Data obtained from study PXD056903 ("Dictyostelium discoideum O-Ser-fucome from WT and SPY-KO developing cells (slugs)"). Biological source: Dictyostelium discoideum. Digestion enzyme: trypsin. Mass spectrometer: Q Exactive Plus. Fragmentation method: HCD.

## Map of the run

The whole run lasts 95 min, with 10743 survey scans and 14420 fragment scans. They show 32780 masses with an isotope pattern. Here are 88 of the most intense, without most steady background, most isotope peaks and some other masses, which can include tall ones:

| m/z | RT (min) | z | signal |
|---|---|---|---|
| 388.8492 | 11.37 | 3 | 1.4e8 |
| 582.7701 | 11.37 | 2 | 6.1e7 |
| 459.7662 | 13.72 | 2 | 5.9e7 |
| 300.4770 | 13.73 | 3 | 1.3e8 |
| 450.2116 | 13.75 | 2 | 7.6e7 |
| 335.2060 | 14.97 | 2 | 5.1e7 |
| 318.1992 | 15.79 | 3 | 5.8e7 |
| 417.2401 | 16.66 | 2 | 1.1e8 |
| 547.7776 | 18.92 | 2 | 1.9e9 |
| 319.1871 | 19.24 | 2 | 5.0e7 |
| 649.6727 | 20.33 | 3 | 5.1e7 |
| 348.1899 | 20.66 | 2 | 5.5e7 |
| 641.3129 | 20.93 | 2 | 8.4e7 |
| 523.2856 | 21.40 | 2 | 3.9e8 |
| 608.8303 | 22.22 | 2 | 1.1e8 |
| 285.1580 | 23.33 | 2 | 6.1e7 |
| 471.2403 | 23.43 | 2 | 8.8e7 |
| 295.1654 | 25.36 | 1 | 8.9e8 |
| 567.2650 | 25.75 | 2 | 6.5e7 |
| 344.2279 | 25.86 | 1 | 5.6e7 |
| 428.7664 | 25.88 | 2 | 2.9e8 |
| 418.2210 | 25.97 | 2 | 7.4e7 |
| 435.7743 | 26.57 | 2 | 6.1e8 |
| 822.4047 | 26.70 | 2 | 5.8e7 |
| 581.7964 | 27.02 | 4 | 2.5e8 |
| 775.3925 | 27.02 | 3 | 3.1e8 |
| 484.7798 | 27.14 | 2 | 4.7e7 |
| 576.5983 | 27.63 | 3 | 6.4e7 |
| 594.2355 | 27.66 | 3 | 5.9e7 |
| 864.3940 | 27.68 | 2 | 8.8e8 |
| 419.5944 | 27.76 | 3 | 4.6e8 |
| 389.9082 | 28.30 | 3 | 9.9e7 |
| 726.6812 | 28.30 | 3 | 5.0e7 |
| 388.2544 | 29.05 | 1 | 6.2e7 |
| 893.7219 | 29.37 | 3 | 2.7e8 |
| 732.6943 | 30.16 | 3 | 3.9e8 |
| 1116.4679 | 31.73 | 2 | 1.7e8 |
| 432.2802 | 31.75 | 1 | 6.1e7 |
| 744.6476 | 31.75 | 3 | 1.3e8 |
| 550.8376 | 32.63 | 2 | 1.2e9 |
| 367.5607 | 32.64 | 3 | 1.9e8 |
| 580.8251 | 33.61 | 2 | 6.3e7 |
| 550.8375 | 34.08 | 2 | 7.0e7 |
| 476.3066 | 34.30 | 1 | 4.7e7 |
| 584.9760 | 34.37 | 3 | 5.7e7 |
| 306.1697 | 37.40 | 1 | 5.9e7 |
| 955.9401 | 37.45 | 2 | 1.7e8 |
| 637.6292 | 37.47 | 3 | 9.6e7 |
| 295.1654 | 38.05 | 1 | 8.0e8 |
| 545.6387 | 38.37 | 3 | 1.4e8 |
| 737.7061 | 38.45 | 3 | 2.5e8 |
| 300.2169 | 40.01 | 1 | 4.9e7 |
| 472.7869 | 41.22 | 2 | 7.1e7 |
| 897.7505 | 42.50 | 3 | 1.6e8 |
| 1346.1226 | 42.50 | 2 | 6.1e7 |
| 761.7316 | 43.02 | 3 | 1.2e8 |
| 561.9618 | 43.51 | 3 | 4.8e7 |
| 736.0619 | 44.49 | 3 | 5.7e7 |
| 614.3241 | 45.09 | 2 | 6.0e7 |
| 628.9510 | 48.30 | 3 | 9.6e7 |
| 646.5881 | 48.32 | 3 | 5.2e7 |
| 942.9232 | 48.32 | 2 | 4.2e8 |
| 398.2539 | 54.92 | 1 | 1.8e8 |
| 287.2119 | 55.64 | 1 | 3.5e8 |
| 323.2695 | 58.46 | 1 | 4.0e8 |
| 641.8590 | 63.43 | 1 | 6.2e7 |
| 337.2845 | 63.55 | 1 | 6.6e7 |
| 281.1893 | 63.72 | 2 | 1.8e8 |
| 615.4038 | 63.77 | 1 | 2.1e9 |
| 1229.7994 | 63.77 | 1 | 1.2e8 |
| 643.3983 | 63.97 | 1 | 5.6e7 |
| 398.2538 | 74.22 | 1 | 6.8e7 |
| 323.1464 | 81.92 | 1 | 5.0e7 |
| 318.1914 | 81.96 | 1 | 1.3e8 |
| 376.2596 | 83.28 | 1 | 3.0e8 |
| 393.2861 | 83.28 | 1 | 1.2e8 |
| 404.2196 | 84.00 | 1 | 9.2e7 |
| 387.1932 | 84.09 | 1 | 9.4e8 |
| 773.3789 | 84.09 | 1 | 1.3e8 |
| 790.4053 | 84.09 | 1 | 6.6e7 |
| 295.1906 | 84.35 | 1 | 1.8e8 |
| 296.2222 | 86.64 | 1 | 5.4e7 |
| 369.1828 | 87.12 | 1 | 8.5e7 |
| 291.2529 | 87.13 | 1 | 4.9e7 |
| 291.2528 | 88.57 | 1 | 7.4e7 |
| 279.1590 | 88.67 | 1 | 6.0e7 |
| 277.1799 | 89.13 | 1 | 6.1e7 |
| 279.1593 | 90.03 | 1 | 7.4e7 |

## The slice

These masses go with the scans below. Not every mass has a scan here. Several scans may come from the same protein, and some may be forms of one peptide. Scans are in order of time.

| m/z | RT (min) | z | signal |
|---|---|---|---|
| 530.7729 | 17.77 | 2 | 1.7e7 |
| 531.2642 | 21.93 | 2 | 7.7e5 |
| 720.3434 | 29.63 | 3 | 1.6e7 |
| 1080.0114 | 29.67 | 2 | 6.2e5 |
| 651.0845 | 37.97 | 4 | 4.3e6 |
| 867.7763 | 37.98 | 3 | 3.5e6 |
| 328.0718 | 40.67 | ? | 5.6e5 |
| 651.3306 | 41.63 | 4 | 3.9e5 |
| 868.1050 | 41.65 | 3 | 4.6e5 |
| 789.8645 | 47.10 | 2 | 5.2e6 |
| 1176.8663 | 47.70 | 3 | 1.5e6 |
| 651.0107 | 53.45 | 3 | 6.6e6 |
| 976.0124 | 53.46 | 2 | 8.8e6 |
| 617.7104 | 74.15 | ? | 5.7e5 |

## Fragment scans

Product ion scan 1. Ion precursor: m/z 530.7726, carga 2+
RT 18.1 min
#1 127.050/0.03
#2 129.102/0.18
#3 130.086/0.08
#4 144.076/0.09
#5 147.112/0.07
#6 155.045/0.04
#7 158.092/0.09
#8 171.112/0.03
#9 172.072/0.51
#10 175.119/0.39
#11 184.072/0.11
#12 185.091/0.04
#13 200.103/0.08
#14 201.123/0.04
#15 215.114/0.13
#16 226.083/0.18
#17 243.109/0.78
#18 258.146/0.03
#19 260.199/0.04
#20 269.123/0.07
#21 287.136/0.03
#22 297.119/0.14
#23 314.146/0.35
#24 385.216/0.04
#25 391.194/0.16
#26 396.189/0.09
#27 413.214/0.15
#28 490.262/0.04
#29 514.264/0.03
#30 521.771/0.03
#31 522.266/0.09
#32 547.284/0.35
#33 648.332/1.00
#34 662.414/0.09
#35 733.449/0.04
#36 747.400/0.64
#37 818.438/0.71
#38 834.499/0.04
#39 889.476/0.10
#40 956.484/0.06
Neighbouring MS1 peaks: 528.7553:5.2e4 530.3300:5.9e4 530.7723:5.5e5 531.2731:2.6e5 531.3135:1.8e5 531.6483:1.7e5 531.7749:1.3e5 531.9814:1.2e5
Call: NGAAVTGVTDR (confident, 99%)
From: Discoidin-1 subunit A (dscA-1, P02886)
Fragment assignments:
175.119,y_1
391.194,y_3
490.262,y_4
547.284,y_5
648.332,y_6
747.400,y_7
818.438,y_8
889.476,y_9
172.072,b_2
243.109,b_3
314.146,b_4
413.214,b_5
514.264,b_6
158.092,y_1-NH3
155.045,b_2-NH3
226.083,b_3-NH3
297.119,b_4-NH3
396.189,b_5-NH3
144.076,a_2
215.114,a_3
521.771,precursor-H2O 2+
171.112,internal AV
200.103,internal GAA
201.123,internal VT
258.146,internal VTG

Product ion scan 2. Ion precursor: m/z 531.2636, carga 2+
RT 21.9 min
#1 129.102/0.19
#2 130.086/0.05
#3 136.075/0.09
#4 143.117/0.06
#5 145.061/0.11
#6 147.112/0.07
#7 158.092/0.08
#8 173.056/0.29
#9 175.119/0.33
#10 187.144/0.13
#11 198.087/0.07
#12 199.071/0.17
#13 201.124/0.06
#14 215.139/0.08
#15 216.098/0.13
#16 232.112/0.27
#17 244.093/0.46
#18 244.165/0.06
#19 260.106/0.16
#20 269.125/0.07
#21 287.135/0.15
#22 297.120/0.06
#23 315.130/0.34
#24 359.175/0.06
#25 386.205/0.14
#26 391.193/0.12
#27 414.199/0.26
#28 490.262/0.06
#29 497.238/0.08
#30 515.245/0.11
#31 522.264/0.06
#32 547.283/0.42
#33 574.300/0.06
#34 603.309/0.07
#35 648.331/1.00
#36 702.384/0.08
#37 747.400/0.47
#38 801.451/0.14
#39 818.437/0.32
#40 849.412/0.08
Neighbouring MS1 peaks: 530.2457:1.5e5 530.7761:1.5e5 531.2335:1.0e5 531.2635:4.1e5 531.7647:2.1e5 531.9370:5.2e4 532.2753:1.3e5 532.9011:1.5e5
Against scan 1, this peptide measures about 0.98 Da heavier. Recurring here: that scan's y_1, y_3, y_4, y_5, y_6, y_7 and y_8. Shifted by that mass: that scan's b_2 to 173.056, b_3 to 244.093, b_4 to 315.130, b_5 to 414.199, b_6 to 515.245.
Call: N[+0.9840]GAAVTGVTDR (confident, 99%)
From: Discoidin-1 subunit A (dscA-1, P02886)
Fragment assignments:
175.119,y_1
391.193,y_3
490.262,y_4
547.283,y_5
648.331,y_6
747.400,y_7
818.437,y_8
173.056,b_2
244.093,b_3
315.130,b_4
414.199,b_5
515.245,b_6
158.092,y_1-NH3
297.120,b_4-H2O
497.238,b_6-H2O
145.061,a_2
216.098,a_3
287.135,a_4
386.205,a_5
522.264,precursor-H2O 2+
201.124,internal VT

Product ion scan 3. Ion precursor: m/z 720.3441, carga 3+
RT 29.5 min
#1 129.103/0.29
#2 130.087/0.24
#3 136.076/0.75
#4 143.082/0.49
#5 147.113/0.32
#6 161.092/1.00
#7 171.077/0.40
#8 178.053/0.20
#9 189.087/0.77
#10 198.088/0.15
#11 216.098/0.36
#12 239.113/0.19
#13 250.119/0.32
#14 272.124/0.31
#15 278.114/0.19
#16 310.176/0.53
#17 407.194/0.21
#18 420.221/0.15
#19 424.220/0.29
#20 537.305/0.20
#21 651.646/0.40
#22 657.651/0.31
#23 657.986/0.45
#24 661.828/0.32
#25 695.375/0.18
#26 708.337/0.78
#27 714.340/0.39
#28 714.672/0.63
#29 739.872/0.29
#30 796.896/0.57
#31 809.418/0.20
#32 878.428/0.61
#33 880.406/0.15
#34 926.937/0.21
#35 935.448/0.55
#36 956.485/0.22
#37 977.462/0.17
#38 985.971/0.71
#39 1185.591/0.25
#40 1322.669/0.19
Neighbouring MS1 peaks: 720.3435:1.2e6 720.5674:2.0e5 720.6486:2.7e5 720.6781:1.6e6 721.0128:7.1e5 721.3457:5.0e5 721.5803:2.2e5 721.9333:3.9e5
Call: TSTNYNGVHTQFNSALNYK (confident, 99%)
From: Discoidin-1 subunit A (dscA-1, P02886)
Fragment assignments:
147.113,y_1
310.176,y_2
424.220,y_3
537.305,y_4
695.375,y_6
809.418,y_7
956.485,y_8
1185.591,y_10
661.828,y_11 2+
739.872,y_13 2+
796.896,y_14 2+
878.428,y_15 2+
935.448,y_16 2+
985.971,y_17 2+
657.651,y_17 3+
189.087,b_2
129.103,y_1-H2O
130.087,y_1-NH3
407.194,y_3-NH3
926.937,y_16-NH3 2+
977.462,y_17-NH3 2+
171.077,b_2-H2O
272.124,b_3-H2O
161.092,a_2
714.340,precursor-H2O 3+
714.672,precursor-NH3 3+
198.088,internal TN-H2O
216.098,internal TN
239.113,internal HT
250.119,internal NY-CO
278.114,internal NY
136.076,imm. Y
657.986,y_17 3+ 13C

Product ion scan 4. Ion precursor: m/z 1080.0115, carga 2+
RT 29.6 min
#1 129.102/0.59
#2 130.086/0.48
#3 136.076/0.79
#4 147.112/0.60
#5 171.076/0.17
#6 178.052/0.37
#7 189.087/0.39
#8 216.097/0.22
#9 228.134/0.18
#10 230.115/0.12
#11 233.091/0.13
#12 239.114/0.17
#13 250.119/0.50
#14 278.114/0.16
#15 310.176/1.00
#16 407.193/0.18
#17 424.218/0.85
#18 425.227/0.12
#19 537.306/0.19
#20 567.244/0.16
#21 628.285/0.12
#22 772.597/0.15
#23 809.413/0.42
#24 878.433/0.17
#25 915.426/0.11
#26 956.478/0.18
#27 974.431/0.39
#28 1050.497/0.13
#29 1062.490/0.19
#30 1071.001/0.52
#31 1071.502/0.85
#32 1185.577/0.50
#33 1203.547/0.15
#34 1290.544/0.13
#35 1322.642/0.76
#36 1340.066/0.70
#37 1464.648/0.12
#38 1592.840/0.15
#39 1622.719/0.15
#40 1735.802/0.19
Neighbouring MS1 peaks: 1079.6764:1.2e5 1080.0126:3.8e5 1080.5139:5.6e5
The same neutral mass as scan 3, at another charge and at about the same time. Recurring here: that scan's y_1, y_2, y_3, y_4, y_7, y_8, y_10 and y_15 2+.
Call: TSTNYNGVHTQFNSALNYK (confident, 99%)
From: Discoidin-1 subunit A (dscA-1, P02886)
Fragment assignments:
147.112,y_1
310.176,y_2
424.218,y_3
537.306,y_4
809.413,y_7
956.478,y_8
1185.577,y_10
1322.642,y_11
878.433,y_15 2+
189.087,b_2
567.244,b_5
974.431,b_9
1203.547,b_11
1464.648,b_13
1622.719,b_15
1735.802,b_16
129.102,y_1-H2O
130.086,y_1-NH3
407.193,y_3-NH3
171.076,b_2-H2O
1071.001,precursor-H2O 2+
1071.502,precursor-NH3 2+
216.097,internal TN
228.134,internal LN
230.115,internal TQ
239.114,internal HT
250.119,internal NY-CO
278.114,internal NY
136.076,imm. Y

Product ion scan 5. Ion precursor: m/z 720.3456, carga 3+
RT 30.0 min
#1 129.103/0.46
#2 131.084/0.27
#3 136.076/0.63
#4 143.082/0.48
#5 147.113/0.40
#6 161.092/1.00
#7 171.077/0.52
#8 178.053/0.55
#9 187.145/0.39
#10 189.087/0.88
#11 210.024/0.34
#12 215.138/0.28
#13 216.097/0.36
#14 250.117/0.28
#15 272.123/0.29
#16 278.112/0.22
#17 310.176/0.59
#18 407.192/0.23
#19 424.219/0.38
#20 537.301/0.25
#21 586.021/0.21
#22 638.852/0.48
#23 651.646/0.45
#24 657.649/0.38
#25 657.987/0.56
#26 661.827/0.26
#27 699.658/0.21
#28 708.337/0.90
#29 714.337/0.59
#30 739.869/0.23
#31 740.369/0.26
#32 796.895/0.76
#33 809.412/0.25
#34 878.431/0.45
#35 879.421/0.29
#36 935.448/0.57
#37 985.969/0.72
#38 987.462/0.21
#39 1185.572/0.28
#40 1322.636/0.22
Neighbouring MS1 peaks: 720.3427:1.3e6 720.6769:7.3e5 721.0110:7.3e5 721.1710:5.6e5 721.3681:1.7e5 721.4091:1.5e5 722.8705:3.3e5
Same precursor as scan 3. The peaks in common include that scan's y_7, y_11 2+, y_13 2+, y_14 2+, y_15 2+, y_16 2+, y_17 2+ and y_17 3+.
Call: TSTNYNGVHTQFNSALNYK (confident, 99%)
From: Discoidin-1 subunit A (dscA-1, P02886)
Fragment assignments:
147.113,y_1
310.176,y_2
424.219,y_3
537.301,y_4
809.412,y_7
1322.636,y_11
661.827,y_11 2+
739.869,y_13 2+
796.895,y_14 2+
878.431,y_15 2+
935.448,y_16 2+
985.969,y_17 2+
657.649,y_17 3+
189.087,b_2
129.103,y_1-H2O
407.192,y_3-NH3
171.077,b_2-H2O
272.123,b_3-H2O
161.092,a_2
714.337,precursor-H2O 3+
216.097,internal TN
250.117,internal NY-CO
278.112,internal NY
136.076,imm. Y
657.987,y_17 3+ 13C
740.369,y_13 2+ 13C

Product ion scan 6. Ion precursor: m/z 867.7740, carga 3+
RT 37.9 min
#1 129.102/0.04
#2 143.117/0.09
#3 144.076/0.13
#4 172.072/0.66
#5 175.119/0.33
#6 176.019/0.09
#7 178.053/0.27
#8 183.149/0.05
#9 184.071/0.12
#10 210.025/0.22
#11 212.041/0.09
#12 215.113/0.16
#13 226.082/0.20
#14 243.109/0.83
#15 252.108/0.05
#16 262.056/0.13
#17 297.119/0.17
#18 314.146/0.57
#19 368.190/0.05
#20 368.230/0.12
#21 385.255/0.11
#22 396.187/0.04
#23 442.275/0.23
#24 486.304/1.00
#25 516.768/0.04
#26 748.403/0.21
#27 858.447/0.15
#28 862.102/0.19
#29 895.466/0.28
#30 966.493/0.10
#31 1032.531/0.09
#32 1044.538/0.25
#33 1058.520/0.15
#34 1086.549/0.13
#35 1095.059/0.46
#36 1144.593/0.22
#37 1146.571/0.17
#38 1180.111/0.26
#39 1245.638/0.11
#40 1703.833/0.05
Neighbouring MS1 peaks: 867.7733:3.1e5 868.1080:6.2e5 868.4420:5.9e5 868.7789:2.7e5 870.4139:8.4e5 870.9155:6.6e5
Against scan 1, the neutral mass is about 1540.77 Da heavier. Recurring here: that scan's b_2, b_3, b_4 and y_1.
Call: NGAAVTGVTDRNTVVNHFFDTPIR (confident, 99%)
From: Discoidin-1 subunit A (dscA-1, P02886)
Fragment assignments:
175.119,y_1
385.255,y_3
486.304,y_4
748.403,y_6
895.466,y_7
1032.531,y_8
516.768,y_8 2+
1146.571,y_9
1245.638,y_10
858.447,y_14 2+
966.493,y_16 2+
1044.538,y_18 2+
1095.059,y_19 2+
1144.593,y_20 2+
1180.111,y_21 2+
172.072,b_2
243.109,b_3
314.146,b_4
1058.520,b_20 2+
368.230,y_3-NH3
1086.549,y_19-NH3 2+
226.082,b_3-NH3
297.119,b_4-NH3
396.187,b_5-NH3
144.076,a_2
215.113,a_3
862.102,precursor-NH3 3+
252.108,internal NH

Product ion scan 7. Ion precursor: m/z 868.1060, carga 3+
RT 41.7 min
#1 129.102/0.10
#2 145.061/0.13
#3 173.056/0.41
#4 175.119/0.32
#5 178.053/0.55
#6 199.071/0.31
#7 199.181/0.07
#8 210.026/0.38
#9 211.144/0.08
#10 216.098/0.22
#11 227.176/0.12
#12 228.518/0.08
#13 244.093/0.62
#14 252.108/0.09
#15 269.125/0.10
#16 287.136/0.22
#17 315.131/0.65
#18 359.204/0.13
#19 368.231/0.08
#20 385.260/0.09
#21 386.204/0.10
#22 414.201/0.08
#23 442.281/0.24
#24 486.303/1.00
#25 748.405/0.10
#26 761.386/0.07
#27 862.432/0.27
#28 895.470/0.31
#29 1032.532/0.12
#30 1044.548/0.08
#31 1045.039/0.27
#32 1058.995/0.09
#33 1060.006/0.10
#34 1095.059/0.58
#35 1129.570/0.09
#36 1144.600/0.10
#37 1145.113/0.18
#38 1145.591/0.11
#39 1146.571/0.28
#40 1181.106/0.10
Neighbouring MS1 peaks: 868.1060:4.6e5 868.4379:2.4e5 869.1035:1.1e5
Compared with scan 6, the neutral mass is about 1.00 Da heavier. Shared peaks include that scan's y_4, y_6, y_7, y_8, y_9, y_18 2+, y_19 2+ and y_20 2+. Shifted by that mass, divided by the ion's charge: scan 6's b_20 2+ to 1058.995.
Call: N[+0.9840]GAAVTGVTDRNTVVNHFFDTPIR (fairly confident, 95%)
From: Discoidin-1 subunit A (dscA-1, P02886)
Fragment assignments:
175.119,y_1
385.260,y_3
486.303,y_4
748.405,y_6
895.470,y_7
1032.532,y_8
1146.571,y_9
1044.548,y_18 2+
1095.059,y_19 2+
1144.600,y_20 2+
173.056,b_2
244.093,b_3
315.131,b_4
414.201,b_5
1058.995,b_20 2+
368.231,y_3-NH3
145.061,a_2
216.098,a_3
287.136,a_4
386.204,a_5
862.432,precursor-NH3 3+
211.144,internal PI
252.108,internal NH

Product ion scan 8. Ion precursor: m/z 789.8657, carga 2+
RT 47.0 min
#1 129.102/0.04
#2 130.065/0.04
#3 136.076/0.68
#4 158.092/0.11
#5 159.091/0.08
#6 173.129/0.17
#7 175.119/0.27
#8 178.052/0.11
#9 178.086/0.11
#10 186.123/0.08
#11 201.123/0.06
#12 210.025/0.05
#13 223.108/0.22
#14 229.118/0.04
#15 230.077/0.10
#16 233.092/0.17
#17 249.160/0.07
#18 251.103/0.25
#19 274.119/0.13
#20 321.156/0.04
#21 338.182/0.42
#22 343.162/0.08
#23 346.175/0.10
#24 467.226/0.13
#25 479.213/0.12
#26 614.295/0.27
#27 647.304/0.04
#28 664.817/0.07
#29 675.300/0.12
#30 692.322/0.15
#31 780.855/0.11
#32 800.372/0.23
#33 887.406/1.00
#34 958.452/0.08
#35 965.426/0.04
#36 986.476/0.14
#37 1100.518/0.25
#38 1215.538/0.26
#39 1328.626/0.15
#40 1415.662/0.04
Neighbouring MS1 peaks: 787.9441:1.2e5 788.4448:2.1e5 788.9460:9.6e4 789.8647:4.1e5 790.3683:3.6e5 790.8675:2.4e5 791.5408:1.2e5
Call: YSLDNVSWFEYR (confident, 99%)
From: Discoidin-1 subunit A (dscA-1, P02886)
Fragment assignments:
175.119,y_1
338.182,y_2
467.226,y_3
614.295,y_4
800.372,y_5
887.406,y_6
986.476,y_7
1100.518,y_8
1215.538,y_9
1328.626,y_10
664.817,y_10 2+
1415.662,y_11
251.103,b_2
479.213,b_4
692.322,b_6
965.426,b_8
158.092,y_1-NH3
321.156,y_2-NH3
233.092,b_2-H2O
346.175,b_3-H2O
675.300,b_6-NH3
223.108,a_2
780.855,precursor-H2O 2+
173.129,internal SL-CO
201.123,internal SL
229.118,internal LD
230.077,internal DN
274.119,internal SW
343.162,internal LDN
136.076,imm. Y
159.091,imm. W

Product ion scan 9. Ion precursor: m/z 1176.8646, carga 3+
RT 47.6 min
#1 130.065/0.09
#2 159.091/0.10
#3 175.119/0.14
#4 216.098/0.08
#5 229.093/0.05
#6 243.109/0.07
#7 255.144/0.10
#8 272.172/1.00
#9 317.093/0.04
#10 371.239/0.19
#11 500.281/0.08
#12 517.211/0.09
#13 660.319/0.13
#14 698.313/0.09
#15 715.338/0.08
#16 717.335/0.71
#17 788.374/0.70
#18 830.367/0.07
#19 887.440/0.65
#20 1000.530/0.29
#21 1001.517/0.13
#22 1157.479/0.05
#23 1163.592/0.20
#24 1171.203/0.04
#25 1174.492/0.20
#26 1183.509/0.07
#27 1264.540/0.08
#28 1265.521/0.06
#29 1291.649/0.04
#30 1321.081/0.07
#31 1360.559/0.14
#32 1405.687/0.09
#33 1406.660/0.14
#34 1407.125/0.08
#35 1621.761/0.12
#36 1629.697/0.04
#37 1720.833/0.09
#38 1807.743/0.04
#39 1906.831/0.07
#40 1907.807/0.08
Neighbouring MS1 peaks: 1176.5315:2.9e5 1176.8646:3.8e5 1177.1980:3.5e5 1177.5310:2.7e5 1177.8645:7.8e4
Call: NNGTNTIDGSEAWC[+57.0215]SSIVDTNQYIVAGC[+57.0215]EVPR at M+1 (confident, 99%)
From: Discoidin-1 subunit A (dscA-1, P02886)
Fragment assignments:
175.119,y_1
272.172,y_2
371.239,y_3
500.281,y_4
660.319,y_5
717.335,y_6
788.374,y_7
887.440,y_8
1000.530,y_9
1163.592,y_10
1291.649,y_11
1405.687,y_12
1621.761,y_14
1720.833,y_15
1407.125,y_25 2+
229.093,b_2
715.338,b_7
830.367,b_8
1174.492,b_12
1360.559,b_13
1807.743,b_17
1906.831,b_18
255.144,y_2-NH3
698.313,b_7-NH3
1157.479,b_12-NH3
216.098,internal TN
243.109,internal NQ
159.091,imm. W

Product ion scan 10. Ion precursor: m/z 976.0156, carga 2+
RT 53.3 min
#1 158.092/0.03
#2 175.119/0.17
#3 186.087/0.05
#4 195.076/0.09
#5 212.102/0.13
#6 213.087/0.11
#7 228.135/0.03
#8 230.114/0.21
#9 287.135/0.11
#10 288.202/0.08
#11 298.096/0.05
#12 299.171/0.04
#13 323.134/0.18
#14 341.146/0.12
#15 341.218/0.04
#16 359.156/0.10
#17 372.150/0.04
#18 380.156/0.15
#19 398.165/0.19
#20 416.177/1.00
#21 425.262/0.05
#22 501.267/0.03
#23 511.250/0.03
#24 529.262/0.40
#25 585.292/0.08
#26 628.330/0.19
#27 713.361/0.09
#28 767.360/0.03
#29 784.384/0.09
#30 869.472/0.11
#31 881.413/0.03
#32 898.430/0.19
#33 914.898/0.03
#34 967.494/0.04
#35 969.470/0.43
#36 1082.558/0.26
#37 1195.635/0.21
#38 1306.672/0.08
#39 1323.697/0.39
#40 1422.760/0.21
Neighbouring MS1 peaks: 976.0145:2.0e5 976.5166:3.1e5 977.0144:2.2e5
Call: [+42.0106]-STQGLVQLLANAQC[+57.0215]HLR (confident, 99%)
From: Discoidin-1 subunit A (dscA-1, P02886)
Fragment assignments:
175.119,y_1
288.202,y_2
425.262,y_3
585.292,y_4
784.384,y_6
898.430,y_7
969.470,y_8
1082.558,y_9
1195.635,y_10
1323.697,y_11
1422.760,y_12
359.156,b_3
416.177,b_4
529.262,b_5
628.330,b_6
869.472,b_8
158.092,y_1-NH3
767.360,y_6-NH3
1306.672,y_11-NH3
213.087,b_2-H2O
341.146,b_3-H2O
398.165,b_4-H2O
511.250,b_5-H2O
501.267,a_5
967.494,precursor-NH3 2+
186.087,internal QG
212.102,internal TQ-H2O
228.135,internal VQ
230.114,internal TQ
287.135,internal TQG
298.096,internal C[+57.0215]H
299.171,internal QGL
341.218,internal LVQ

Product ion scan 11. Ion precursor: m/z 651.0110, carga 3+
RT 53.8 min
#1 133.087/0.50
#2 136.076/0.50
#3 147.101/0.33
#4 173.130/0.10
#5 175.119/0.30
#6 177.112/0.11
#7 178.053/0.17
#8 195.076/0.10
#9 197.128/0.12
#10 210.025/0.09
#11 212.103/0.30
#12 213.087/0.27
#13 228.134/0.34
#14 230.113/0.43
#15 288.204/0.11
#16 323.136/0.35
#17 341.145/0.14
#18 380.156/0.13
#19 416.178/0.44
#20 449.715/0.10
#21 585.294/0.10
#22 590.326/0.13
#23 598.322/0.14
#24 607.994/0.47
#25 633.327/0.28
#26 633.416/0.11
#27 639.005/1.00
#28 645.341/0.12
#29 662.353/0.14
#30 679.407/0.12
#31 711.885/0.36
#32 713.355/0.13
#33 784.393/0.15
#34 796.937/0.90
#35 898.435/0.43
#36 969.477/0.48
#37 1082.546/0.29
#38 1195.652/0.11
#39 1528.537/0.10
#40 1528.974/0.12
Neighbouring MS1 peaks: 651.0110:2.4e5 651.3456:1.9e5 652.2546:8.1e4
The same neutral mass as scan 10, at another charge. The peaks in common include scan 10's y_1, y_2, y_4, y_6, y_7, y_8, y_9 and y_10.
Call: [+42.0106]-STQGLVQLLANAQC[+57.0215]HLR (confident, 99%)
From: Discoidin-1 subunit A (dscA-1, P02886)
Fragment assignments:
175.119,y_1
288.204,y_2
585.294,y_4
713.355,y_5
784.393,y_6
898.435,y_7
449.715,y_7 2+
969.477,y_8
1082.546,y_9
1195.652,y_10
598.322,y_10 2+
662.353,y_11 2+
711.885,y_12 2+
796.937,y_14 2+
607.994,y_16 3+
416.178,b_4
213.087,b_2-H2O
341.145,b_3-H2O
645.341,precursor-NH3 3+
212.103,internal TQ-H2O
228.134,internal VQ
230.113,internal TQ

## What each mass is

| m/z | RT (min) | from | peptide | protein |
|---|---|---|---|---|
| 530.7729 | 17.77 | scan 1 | NGAAVTGVTDR | dscA-1 |
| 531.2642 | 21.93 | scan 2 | N[+0.9840]GAAVTGVTDR | dscA-1 |
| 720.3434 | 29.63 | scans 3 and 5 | TSTNYNGVHTQFNSALNYK | dscA-1 |
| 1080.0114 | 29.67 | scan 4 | TSTNYNGVHTQFNSALNYK | dscA-1 |
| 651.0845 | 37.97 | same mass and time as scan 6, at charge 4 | NGAAVTGVTDRNTVVNHFFDTPIR | dscA-1 |
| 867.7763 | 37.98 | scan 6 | NGAAVTGVTDRNTVVNHFFDTPIR | dscA-1 |
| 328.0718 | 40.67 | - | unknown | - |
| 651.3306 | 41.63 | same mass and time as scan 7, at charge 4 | N[+0.9840]GAAVTGVTDRNTVVNHFFDTPIR | dscA-1 |
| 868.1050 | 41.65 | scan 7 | N[+0.9840]GAAVTGVTDRNTVVNHFFDTPIR | dscA-1 |
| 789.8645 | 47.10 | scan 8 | YSLDNVSWFEYR | dscA-1 |
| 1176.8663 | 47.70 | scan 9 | NNGTNTIDGSEAWC[+57.0215]SSIVDTNQYIVAGC[+57.0215]EVPR at M+1 | dscA-1 |
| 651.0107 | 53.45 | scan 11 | [+42.0106]-STQGLVQLLANAQC[+57.0215]HLR | dscA-1 |
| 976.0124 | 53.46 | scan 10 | [+42.0106]-STQGLVQLLANAQC[+57.0215]HLR | dscA-1 |
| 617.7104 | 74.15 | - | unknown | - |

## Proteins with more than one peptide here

- Scans 1, 2, 3, 4, 5, 6, 7, 8, 9, 10 and 11: 6 peptides of Discoidin-1 subunit A (dscA-1, P02886). These scans cover residues 2-69 and 93-128 of its 253 residues.